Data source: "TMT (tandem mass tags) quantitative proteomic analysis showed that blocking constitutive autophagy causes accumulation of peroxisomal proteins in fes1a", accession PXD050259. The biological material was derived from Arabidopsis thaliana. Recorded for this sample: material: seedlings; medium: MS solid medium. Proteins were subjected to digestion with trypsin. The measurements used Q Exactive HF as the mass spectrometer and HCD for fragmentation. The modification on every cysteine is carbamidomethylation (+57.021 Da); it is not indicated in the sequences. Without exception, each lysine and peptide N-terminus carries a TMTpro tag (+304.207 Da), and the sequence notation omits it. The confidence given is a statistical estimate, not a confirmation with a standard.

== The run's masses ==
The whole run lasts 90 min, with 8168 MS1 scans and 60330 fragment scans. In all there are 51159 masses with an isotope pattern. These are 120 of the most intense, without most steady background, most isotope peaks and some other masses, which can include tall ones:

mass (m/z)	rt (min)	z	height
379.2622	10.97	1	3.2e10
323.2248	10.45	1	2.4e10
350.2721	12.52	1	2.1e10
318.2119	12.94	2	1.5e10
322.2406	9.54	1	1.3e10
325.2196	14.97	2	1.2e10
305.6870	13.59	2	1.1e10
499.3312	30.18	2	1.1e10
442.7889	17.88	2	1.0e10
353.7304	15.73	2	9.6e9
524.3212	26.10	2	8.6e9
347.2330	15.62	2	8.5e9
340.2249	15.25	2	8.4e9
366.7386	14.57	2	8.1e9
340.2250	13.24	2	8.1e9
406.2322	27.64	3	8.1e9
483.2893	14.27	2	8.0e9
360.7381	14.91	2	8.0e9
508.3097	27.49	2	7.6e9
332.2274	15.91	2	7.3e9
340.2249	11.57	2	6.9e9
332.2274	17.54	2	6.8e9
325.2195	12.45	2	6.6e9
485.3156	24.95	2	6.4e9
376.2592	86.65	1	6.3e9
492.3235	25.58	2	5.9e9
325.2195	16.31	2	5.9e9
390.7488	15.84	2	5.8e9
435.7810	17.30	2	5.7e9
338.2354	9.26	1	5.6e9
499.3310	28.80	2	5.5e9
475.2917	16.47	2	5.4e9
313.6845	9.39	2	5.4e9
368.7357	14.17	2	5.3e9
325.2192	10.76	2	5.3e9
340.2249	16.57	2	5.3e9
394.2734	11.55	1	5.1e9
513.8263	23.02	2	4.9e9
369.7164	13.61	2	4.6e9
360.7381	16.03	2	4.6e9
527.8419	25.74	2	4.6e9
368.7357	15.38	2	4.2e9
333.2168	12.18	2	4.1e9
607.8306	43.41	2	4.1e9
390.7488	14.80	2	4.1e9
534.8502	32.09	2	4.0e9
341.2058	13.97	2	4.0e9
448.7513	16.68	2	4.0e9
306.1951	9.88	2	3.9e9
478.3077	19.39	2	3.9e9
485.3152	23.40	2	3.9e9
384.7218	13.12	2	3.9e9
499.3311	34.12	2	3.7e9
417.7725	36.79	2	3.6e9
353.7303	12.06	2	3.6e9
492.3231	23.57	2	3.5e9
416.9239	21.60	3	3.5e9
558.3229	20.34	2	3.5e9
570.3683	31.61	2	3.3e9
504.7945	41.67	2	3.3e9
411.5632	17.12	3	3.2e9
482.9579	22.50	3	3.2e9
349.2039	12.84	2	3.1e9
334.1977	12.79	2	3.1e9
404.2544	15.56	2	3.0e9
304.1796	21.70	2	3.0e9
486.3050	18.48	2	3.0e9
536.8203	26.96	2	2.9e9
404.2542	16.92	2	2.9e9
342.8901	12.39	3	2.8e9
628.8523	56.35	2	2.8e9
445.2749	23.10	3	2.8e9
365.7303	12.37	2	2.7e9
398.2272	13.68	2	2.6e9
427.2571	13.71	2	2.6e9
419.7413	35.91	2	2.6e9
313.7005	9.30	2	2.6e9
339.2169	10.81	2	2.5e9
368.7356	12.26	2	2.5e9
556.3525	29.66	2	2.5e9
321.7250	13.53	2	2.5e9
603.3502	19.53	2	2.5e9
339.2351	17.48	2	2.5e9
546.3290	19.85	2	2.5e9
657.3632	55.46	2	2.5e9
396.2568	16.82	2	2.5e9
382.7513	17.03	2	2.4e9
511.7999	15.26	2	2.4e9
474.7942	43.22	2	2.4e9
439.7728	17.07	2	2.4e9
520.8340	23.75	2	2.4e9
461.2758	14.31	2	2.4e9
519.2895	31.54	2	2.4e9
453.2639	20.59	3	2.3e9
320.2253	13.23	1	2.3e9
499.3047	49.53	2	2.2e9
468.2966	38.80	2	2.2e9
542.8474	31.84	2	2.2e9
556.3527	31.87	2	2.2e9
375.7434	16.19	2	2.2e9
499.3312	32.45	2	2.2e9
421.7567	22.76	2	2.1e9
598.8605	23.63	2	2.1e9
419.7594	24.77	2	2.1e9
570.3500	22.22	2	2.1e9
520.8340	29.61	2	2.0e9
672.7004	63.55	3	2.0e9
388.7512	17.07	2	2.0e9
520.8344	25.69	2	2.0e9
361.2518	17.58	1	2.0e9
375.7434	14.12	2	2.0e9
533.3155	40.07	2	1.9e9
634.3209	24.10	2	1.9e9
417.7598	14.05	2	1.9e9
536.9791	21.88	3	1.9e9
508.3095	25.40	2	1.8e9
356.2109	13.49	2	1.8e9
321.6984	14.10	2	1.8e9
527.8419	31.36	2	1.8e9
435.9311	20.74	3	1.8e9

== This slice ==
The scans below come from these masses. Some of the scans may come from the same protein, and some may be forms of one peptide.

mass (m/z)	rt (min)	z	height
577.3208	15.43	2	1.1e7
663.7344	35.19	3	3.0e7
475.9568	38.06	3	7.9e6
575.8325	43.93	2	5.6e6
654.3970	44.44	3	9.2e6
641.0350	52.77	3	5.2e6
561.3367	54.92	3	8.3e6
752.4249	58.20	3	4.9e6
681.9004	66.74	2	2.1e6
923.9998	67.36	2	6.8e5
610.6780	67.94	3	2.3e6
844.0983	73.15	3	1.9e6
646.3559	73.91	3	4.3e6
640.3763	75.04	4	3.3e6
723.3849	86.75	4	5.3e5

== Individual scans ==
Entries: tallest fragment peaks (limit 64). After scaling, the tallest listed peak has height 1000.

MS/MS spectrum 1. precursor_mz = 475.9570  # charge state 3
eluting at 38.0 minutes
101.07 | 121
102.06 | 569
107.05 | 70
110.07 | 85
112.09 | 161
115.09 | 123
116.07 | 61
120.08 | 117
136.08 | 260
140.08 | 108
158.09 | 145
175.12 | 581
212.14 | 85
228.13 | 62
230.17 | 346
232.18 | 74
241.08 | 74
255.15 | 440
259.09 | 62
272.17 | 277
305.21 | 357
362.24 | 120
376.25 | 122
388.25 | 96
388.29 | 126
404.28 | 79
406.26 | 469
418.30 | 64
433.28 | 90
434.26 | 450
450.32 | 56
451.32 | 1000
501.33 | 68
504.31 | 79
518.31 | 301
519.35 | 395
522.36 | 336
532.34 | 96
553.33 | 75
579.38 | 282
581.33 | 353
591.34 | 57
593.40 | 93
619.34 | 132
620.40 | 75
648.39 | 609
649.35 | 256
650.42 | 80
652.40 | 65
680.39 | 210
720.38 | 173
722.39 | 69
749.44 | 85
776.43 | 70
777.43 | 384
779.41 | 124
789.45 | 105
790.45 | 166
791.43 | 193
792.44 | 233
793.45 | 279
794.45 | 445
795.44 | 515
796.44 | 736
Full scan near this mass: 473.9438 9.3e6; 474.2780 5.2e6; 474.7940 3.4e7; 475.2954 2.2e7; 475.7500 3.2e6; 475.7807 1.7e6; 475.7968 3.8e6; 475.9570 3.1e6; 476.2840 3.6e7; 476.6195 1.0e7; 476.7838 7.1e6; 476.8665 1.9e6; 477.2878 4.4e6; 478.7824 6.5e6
Rank 1: TQDALAAK
Reliability: fairly confident
Protein: Putative WEB family protein At1g65010, chloroplastic (At1g65010, F4I8B9)
Fragment annotation:
ion	m/z
imm Q	101.07
intact tag	305.21
b1	406.26
y1	451.32
y2	522.36
y3	593.40
b3	649.35
b4	720.38
Likely also present: TLEEAGAK, charge 3, m/z 476.28; its peaks: b2 519.35, y3 579.38, b3 648.39, y4 650.42, b4 777.43

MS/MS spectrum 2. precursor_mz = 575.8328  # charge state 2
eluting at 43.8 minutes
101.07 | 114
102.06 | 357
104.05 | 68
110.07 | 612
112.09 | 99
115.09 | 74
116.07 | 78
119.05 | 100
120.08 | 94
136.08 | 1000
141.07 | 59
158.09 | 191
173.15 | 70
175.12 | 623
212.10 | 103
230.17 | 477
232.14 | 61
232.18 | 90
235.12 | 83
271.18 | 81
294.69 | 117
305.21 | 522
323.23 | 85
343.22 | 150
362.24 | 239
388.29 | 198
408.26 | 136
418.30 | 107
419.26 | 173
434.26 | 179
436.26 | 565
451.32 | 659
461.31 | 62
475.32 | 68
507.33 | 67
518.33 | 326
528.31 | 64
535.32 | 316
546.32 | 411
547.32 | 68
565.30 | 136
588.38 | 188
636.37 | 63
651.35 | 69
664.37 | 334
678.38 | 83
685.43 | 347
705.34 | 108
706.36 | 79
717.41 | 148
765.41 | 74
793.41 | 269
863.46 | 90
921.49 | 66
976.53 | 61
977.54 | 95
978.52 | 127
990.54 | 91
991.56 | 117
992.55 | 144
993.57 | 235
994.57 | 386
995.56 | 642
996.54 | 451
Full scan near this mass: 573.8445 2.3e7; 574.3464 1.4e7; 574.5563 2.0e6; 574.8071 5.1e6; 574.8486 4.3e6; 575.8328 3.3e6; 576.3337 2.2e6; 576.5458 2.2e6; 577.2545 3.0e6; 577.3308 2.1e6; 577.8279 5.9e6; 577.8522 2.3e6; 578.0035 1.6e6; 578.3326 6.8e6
Rank 1: EMIAGGIR
Reliability: fairly confident
Protein: Serine carboxypeptidase-like 25 (SCPL25, Q8L9Y0)
Fragment annotation:
ion	m/z
imm E	102.06
imm M	104.05
imm R-NH3	112.09
y1-NH3	158.09
y1	175.12
y2-NH3	271.18
intact tag	305.21
b1	434.26
b2	565.30
b3	678.38
y7	717.41
b6	863.46

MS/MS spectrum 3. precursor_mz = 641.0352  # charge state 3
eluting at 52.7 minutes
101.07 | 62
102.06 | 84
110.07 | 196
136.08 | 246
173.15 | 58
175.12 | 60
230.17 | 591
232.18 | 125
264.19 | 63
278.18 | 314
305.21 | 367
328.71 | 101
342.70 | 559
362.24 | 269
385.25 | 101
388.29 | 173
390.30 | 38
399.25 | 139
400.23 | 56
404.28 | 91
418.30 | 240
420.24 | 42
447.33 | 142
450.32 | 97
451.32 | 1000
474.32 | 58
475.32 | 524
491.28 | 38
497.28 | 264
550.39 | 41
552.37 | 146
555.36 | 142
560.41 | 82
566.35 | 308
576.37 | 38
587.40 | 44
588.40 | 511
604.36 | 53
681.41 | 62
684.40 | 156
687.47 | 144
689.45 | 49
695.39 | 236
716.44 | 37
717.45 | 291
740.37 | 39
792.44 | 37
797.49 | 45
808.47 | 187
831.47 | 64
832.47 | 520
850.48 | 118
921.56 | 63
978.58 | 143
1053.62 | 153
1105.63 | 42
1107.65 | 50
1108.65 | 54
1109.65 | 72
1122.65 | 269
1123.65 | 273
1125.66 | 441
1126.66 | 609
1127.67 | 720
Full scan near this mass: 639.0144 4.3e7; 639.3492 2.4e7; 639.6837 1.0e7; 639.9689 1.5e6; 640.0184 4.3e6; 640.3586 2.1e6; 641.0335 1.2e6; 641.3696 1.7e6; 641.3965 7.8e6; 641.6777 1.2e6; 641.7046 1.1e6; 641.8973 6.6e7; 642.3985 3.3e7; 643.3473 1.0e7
Rank 1: LHEILSDQETK
Reliability: confident
Protein: Putative WEB family protein At1g65010, chloroplastic (At1g65010, F4I8B9)
Fragment annotation:
ion	m/z
imm Q	101.07
imm E	102.06
imm H	110.07
b2(2+)	278.18
intact tag	305.21
b3(2+)	342.70
a1	390.30
b4(2+)	399.25
b1	418.30
y1	451.32
y2	552.37
b2	555.36
y3	681.41
b3	684.40
y4-NH3	792.44
b4	797.49
Likely also present: VALVYGQM(ox)NEPPGAR, charge 3, m/z 641.34; its peaks: y1 175.12, y4 400.23, b2 475.32, y5 497.28, b3 588.40, b4 687.47, y7 740.37

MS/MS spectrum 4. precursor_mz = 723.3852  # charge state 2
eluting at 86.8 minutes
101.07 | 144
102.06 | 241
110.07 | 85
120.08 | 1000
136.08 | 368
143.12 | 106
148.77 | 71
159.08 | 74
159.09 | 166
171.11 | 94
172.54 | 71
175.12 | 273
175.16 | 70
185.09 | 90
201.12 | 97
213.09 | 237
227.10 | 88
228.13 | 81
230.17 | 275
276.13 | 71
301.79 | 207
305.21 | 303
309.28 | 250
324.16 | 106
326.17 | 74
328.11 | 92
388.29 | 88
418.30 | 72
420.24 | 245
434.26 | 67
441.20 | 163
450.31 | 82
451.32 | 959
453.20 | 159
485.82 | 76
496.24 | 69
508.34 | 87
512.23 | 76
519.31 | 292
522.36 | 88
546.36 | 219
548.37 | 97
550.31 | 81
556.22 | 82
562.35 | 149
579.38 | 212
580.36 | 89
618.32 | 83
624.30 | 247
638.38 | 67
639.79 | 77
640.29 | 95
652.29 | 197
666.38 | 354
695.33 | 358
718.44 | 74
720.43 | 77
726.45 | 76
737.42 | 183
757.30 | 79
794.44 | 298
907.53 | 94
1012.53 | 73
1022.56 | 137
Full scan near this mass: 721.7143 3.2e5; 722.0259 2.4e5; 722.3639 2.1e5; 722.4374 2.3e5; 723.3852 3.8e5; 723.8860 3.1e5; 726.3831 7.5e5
Rank 1: no confident match

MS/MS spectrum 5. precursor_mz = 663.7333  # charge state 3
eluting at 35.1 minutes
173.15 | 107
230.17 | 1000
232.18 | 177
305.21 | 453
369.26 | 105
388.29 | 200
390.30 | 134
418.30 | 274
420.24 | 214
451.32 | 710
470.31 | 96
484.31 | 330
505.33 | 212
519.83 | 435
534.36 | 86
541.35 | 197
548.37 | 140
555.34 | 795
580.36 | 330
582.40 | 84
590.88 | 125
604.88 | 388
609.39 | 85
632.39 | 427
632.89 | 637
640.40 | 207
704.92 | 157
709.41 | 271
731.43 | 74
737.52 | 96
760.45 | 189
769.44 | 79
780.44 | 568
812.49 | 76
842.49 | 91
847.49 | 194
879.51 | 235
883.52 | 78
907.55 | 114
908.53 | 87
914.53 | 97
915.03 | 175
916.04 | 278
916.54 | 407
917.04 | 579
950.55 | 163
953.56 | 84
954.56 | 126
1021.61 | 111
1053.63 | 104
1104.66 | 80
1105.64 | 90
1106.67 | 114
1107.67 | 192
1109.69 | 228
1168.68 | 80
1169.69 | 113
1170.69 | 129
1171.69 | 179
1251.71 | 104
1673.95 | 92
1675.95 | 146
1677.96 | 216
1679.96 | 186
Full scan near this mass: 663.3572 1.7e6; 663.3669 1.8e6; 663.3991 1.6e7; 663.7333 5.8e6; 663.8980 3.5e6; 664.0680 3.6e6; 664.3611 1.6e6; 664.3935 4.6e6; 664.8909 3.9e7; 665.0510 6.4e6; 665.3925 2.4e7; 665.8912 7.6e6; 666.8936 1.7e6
Rank 1: KTEAAVAEEK selected as M+1
Reliability: confident
Protein: Methyl-CpG-binding domain-containing protein 10 (MBD10, Q9XI36)
Fragment annotation:
ion	m/z
intact tag	305.21
b1(2+)	369.26
y1	451.32
b3(2+)	484.31
b4(2+)	519.83
b5(2+)	555.34
y2	580.36
b6(2+)	604.88
b7(2+)	640.40
b8(2+)	704.92
y3	709.41
b1	737.52
b9(2+)	769.44
y4	780.44
y5	879.51
y6	950.55

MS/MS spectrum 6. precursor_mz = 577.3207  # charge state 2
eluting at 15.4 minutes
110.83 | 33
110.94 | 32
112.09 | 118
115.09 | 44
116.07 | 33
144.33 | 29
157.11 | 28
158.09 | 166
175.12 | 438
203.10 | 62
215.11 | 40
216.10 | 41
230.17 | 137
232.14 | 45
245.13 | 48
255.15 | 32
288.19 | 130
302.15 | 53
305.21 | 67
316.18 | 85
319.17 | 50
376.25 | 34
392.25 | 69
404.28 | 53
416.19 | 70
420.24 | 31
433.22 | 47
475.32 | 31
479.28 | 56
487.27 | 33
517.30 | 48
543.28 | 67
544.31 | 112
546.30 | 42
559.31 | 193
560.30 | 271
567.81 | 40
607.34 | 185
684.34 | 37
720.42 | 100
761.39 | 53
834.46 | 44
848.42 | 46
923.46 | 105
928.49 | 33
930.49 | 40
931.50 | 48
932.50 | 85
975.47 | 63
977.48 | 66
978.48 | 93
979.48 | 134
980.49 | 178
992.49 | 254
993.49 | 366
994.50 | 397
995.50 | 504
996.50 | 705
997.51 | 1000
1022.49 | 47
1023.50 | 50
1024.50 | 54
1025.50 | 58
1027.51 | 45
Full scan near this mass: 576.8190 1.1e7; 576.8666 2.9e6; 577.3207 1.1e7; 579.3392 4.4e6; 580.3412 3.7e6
Rank 1: no reliable match

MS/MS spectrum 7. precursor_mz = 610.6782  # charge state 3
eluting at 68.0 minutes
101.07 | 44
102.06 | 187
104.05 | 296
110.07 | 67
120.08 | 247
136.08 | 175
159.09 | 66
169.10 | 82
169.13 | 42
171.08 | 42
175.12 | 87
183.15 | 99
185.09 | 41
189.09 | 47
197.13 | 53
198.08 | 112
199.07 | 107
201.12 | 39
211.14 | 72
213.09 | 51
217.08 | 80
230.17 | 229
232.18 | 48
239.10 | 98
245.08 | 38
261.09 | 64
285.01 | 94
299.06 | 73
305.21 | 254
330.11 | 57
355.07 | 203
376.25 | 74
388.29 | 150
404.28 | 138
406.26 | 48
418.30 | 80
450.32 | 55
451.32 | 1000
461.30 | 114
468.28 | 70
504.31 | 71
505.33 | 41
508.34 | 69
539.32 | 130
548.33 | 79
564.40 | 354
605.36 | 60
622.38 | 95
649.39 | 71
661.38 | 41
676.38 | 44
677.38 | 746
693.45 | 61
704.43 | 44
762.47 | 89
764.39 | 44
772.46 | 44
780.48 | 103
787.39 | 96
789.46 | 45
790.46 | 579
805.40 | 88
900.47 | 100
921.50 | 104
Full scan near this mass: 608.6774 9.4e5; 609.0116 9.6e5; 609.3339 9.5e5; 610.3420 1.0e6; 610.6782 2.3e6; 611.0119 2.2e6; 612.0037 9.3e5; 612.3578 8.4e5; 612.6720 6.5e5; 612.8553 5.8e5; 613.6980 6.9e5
Rank 1: VGSELMESEIK
Reliability: confident
Protein: Calcium-dependent protein kinase 4 (CPK4, Q38869) (or a close relative)
Fragment annotation:
ion	m/z
imm E	102.06
imm M	104.05
int. SE-CO	189.09
int. SE-H2O	199.07
int. SE	217.08
int. ME	261.09
intact tag	305.21
b1	404.28
y1	451.32
b2	461.30
b3	548.33
y2	564.40
a4	649.39
b4	677.38
y3	693.45
y4-H2O	762.47
b5-H2O	772.46
y4	780.48
b5	790.46
b6	921.50

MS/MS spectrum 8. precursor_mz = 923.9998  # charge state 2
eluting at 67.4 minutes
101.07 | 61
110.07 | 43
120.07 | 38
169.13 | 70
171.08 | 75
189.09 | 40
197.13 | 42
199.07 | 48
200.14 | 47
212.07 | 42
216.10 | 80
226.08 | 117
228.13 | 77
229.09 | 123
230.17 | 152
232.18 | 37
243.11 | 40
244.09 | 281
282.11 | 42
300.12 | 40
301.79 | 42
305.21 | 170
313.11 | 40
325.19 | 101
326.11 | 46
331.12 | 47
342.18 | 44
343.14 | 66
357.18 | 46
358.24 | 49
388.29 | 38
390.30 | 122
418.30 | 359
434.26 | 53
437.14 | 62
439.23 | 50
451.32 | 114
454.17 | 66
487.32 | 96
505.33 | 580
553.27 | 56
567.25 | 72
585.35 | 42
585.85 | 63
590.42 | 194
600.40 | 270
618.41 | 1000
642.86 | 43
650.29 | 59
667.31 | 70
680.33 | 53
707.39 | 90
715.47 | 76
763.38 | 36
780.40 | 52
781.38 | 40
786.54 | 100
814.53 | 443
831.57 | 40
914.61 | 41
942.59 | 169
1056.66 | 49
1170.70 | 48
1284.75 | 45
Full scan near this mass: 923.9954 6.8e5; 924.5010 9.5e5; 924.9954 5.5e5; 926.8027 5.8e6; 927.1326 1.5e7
Rank 1: LSLPVQNNNINEST
Reliability: confident
Protein: Peptidyl-prolyl cis-trans isomerase CYP37, chloroplastic (CYP37, P82869)
Fragment annotation:
ion	m/z
imm Q	101.07
y1	120.07
int. PV-CO	169.13
y2-H2O	189.09
int. PV	197.13
int. VQ-CO	200.14
int. NE-CO	216.10
int. NE-H2O	226.08
int. VQ	228.13
int. NN	229.09
int. QN	243.11
int. NE	244.09
intact tag	305.21
int. NES-H2O	313.11
int. PVQ	325.19
int. NES	331.12
int. VQN	342.18
int. NNN	343.14
int. INE	357.18
a1	390.30
b1	418.30
int. PVQN	439.23
b2-H2O	487.32
b2	505.33
int. PVQNN	553.27
a3	590.42
b3-H2O	600.40
b3	618.41
int. PVQNNN	667.31
b4	715.47
a5	786.54
b5	814.53
b6	942.59

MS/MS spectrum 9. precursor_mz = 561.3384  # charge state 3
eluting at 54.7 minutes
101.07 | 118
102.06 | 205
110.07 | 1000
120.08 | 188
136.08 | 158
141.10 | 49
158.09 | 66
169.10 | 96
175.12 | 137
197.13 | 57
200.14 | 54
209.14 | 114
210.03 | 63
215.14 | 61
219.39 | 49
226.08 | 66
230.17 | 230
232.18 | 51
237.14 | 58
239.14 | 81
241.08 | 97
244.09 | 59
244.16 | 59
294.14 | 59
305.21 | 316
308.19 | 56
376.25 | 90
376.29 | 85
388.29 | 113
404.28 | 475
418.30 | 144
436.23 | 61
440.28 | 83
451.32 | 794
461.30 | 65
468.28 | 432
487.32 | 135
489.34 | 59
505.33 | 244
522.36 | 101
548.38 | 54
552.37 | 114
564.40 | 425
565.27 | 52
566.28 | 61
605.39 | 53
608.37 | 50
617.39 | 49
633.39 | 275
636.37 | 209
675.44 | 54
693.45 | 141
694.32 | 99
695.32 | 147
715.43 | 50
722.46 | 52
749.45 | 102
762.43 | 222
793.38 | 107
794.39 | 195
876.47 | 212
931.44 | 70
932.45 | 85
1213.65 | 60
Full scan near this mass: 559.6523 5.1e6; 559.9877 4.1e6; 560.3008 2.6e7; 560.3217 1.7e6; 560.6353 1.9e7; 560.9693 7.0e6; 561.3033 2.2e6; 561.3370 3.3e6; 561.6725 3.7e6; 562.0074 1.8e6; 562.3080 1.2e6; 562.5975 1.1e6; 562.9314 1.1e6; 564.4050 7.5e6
Rank 1: VTQENLELK
Reliability: confident
Protein: Putative WEB family protein At1g65010, chloroplastic (At1g65010, F4I8B9)
Fragment annotation:
ion	m/z
imm Q	101.07
imm E	102.06
intact tag	305.21
a1	376.29
b1	404.28
y1	451.32
b2-H2O	487.32
b2	505.33
y2	564.40
a3	605.39
b3	633.39
y3-H2O	675.44
y3	693.45
b4	762.43
b5	876.47
Likely also present: YPALHVEENFR, charge 3, m/z 560.30; its peaks: y1 175.12, y3 436.23, y4 565.27, b3 636.37, y5 694.32, b4 749.45, y6 793.38

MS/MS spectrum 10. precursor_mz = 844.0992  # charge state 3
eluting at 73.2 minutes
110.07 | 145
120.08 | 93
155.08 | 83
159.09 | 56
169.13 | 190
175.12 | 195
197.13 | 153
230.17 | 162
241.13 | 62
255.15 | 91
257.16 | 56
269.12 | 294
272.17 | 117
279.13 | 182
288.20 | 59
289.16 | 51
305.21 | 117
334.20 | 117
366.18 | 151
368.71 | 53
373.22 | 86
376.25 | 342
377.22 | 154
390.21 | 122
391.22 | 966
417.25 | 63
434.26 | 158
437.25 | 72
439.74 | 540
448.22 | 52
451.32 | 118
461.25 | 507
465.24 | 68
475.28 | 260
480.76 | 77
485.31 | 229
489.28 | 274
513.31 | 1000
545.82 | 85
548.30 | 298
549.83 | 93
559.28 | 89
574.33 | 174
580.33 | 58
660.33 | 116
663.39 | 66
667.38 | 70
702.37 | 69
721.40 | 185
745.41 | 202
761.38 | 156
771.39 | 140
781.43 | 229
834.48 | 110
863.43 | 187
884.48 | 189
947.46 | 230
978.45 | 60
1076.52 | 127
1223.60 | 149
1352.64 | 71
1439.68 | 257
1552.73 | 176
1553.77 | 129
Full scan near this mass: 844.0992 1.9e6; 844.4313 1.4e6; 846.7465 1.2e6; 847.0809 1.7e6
Rank 1: AHPGNPVISEFEWTTGETPR selected as M+1
Reliability: confident
Protein: Methyl-CpG-binding domain-containing protein 10 (MBD10, Q9XI36)
Fragment annotation:
ion	m/z
imm H	110.07
imm F	120.08
int. PG	155.08
imm W	159.09
int. PV-CO	169.13
y1	175.12
int. PV	197.13
y2-NH3	255.15
b2(2+)	257.16
int. PGN	269.12
y2	272.17
intact tag	305.21
b4(2+)	334.20
int. PGNP	366.18
y3	373.22
b1	376.25
b5(2+)	391.22
b6(2+)	439.74
int. PGNPV	465.24
b7-NH3(2+)	480.76
a2	485.31
b7(2+)	489.28
b2	513.31
b8(2+)	545.82
y5	559.28
b9-H2O(2+)	580.33
y6	660.33
b4	667.38
y7	761.38
b5	781.43
y8	947.46
y13	1552.73

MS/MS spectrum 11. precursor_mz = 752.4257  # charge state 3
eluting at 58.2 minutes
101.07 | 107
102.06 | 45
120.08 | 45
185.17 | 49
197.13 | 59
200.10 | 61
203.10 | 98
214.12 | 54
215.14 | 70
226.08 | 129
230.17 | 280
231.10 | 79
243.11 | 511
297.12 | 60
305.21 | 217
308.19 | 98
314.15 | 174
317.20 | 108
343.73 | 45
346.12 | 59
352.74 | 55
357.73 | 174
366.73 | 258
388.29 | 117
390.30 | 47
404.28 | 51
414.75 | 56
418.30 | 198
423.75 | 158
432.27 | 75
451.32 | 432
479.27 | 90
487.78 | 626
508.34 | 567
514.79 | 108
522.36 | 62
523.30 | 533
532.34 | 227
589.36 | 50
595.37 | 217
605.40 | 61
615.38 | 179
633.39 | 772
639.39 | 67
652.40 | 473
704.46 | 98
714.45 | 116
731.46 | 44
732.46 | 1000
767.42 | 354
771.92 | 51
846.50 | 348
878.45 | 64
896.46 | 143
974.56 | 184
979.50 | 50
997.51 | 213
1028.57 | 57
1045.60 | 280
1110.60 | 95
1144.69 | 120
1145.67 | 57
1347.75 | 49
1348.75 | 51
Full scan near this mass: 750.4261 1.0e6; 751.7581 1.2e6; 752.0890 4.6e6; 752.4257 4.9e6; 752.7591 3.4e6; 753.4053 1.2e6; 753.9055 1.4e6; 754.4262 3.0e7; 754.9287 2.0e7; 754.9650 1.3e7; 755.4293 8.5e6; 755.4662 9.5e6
Rank 1: LNTVNQAVITEDGSGK selected as M+1
Reliability: confident
Protein: Peptidyl-prolyl cis-trans isomerase CYP37, chloroplastic (CYP37, P82869)
Fragment annotation:
ion	m/z
imm Q	101.07
imm E	102.06
int. IT-H2O	197.13
int. QA	200.10
int. TE-CO	203.10
int. VN	214.12
int. IT	215.14
int. TE	231.10
int. NQ	243.11
intact tag	305.21
int. NQA	314.15
int. TED	346.12
a1	390.30
b1	418.30
y1	451.32
y2	508.34
b2	532.34
y3	595.37
a3	605.40
b3-H2O	615.38
b3	633.39
y4	652.40
a4	704.46
b4-H2O	714.45
b4	732.46
y5	767.42
b5	846.50
y6-H2O	878.45
y6	896.46
b6	974.56
y7-H2O	979.50
y7	997.51
b7-NH3	1028.57
b7	1045.60
y8	1110.60

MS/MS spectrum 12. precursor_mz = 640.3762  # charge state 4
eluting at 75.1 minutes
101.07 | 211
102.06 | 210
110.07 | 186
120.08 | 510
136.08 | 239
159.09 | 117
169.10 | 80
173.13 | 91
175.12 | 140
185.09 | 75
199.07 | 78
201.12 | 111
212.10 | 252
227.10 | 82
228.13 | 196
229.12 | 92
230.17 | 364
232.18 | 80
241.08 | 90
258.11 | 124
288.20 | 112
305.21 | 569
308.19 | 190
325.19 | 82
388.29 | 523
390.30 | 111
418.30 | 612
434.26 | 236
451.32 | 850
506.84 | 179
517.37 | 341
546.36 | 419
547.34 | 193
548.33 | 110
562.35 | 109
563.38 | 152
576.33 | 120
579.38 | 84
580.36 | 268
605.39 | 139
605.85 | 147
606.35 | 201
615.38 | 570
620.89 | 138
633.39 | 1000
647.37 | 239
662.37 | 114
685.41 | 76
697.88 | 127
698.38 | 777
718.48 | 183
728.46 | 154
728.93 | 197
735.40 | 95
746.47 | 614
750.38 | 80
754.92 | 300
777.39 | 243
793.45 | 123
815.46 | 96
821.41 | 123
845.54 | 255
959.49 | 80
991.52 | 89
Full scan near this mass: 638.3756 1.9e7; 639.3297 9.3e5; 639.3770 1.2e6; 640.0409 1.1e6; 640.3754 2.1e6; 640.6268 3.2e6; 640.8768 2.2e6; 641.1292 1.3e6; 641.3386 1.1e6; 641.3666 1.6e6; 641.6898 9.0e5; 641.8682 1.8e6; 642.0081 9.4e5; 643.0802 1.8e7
Rank 1: LQSIVQESEDLKEK
Reliability: confident
Protein: Putative WEB family protein At1g65010, chloroplastic (At1g65010, F4I8B9)
Fragment annotation:
ion	m/z
imm Q	101.07
imm E	102.06
int. SI-CO	173.13
int. SI	201.12
int. VQ	228.13
int. DL	229.12
int. QE	258.11
intact tag	305.21
a1	390.30
b1	418.30
y1	451.32
y3(2+)	506.84
b2	546.36
y2-H2O	562.35
y4(2+)	563.38
y2	580.36
a3	605.39
b3-H2O	615.38
y5(2+)	620.89
b3	633.39
y6(2+)	685.41
a4	718.48
b4-H2O	728.46
y7(2+)	728.93
b4	746.47
y8(2+)	793.45
b5	845.54

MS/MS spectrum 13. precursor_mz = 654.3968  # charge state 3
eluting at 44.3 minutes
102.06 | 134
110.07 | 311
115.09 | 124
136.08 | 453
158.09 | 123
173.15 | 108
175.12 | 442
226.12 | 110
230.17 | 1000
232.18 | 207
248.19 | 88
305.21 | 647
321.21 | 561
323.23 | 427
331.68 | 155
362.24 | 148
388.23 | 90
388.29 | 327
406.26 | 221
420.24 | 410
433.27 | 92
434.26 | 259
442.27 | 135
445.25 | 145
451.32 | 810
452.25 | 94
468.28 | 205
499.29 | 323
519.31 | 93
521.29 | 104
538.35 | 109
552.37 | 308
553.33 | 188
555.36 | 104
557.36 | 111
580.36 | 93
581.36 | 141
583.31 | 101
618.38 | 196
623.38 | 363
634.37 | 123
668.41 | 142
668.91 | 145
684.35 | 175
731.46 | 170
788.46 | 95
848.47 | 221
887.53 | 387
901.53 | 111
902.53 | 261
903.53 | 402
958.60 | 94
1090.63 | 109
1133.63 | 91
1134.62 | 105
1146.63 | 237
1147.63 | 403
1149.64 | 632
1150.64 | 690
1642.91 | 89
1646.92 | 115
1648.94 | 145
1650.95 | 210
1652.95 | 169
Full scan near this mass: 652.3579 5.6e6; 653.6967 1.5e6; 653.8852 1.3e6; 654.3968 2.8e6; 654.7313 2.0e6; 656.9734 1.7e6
Rank 1: ESLVDKETK
Reliability: fairly confident
Protein: Putative WEB family protein At1g65010, chloroplastic (At1g65010, F4I8B9) (or a close relative)
Fragment annotation:
ion	m/z
imm E	102.06
intact tag	305.21
a1	406.26
b1	434.26
y1	451.32
b2	521.29
y2	552.37
y4(2+)	557.36
b3	634.37
b5	848.47

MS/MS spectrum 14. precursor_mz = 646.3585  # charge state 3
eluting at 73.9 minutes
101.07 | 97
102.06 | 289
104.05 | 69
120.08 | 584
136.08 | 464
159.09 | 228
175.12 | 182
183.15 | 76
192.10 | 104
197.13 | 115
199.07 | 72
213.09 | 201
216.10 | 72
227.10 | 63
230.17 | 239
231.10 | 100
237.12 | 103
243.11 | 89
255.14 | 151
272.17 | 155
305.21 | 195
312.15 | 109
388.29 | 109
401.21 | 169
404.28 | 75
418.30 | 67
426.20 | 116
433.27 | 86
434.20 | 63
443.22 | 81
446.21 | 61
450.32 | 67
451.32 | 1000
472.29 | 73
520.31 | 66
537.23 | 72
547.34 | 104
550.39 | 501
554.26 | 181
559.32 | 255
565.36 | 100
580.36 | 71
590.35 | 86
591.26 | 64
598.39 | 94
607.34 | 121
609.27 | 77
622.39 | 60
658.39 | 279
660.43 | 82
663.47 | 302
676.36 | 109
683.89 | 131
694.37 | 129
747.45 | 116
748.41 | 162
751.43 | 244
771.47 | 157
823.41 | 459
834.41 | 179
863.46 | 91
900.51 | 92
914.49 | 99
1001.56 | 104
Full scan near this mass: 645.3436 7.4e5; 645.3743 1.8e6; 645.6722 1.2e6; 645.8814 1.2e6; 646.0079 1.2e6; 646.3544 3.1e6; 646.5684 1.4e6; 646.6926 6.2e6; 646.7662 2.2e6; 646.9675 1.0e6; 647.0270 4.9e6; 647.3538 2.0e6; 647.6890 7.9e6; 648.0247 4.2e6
Rank 1: GASSSEITEIVSTVPR
Reliability: confident
Protein: hypothetical protein (AT9943_LOCUS4383, A0A7G2E5Q2)
Fragment annotation:
ion	m/z
imm E	102.06
y1	175.12
y2-NH3	255.14
y2	272.17
intact tag	305.21
b2	433.27
y4	472.29
b3	520.31
y5	559.32
b4	607.34
y6	658.39
b5-H2O	676.36
b5	694.37
y7	771.47
b6	823.41
y8	900.51
y9	1001.56

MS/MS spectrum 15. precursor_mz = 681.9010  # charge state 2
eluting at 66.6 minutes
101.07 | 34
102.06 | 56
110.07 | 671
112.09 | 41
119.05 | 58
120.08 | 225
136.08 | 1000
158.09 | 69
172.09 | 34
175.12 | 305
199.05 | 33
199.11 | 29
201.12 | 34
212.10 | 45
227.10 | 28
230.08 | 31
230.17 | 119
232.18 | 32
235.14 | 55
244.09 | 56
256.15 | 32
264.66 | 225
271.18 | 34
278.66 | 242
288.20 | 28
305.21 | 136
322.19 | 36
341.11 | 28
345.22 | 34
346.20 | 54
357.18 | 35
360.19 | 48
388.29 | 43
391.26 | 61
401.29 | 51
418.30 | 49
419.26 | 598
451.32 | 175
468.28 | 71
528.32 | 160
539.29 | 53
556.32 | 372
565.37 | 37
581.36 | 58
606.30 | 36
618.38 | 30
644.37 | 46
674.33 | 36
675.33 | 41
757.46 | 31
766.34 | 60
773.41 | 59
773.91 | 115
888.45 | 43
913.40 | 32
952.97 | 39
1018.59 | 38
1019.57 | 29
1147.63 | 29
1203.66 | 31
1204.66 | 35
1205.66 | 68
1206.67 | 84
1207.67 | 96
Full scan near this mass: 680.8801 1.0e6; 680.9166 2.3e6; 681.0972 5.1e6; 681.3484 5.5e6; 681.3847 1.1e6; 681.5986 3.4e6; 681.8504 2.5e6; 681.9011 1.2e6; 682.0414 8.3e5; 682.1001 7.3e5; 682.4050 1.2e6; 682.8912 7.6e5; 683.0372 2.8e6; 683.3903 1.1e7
Rank 1: LAETEARLR
Reliability: doubtful
Fragment annotation:
ion	m/z
imm E	102.06
imm R-NH3	112.09
y1-NH3	158.09
y1	175.12
y2-NH3	271.18
y2	288.20
intact tag	305.21
b1	418.30
b3	618.38

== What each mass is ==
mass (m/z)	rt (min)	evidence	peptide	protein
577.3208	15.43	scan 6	unknown	-
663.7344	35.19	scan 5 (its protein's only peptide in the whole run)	KTEAAVAEEK selected as M+1	MBD10 (rests on one peptide)
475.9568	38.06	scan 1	TQDALAAK	At1g65010
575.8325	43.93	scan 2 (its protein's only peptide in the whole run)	EMIAGGIR	SCPL25 (rests on one peptide)
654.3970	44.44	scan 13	ESLVDKETK	At1g65010 (or a close relative)
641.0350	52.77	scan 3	LHEILSDQETK	At1g65010
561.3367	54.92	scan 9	VTQENLELK	At1g65010
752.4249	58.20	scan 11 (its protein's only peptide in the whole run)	LNTVNQAVITEDGSGK selected as M+1	CYP37 (rests on one peptide)
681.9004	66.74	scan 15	LAETEARLR (only a guess)	-
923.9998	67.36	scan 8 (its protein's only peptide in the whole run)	LSLPVQNNNINEST	CYP37 (rests on one peptide)
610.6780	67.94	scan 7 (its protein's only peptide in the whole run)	VGSELMESEIK	CPK4 (or a close relative) (rests on one peptide)
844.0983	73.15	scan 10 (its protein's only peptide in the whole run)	AHPGNPVISEFEWTTGETPR selected as M+1	MBD10 (rests on one peptide)
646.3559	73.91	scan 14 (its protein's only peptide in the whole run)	GASSSEITEIVSTVPR	hypothetical protein (A0A7G2E5Q2) (rests on one peptide)
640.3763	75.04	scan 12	LQSIVQESEDLKEK	At1g65010
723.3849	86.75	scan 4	unknown	-

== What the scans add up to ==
- Scans 1, 3, 9, 12 and 13: 5 peptides of Putative WEB family protein At1g65010, chloroplastic (At1g65010, F4I8B9). These scans cover residues 654-662, 701-714, 918-928 and 1122-1138 of its 1345 residues. 1 of the peptides could also come from a close relative.
- Scans 5 and 10: 2 peptides of Methyl-CpG-binding domain-containing protein 10 (MBD10, Q9XI36). These scans cover residues 57-76 and 345-354 of its 384 residues.
- Scans 8 and 11: 2 peptides of Peptidyl-prolyl cis-trans isomerase CYP37, chloroplastic (CYP37, P82869). These scans cover residues 323-338 and 453-466 of its 466 residues.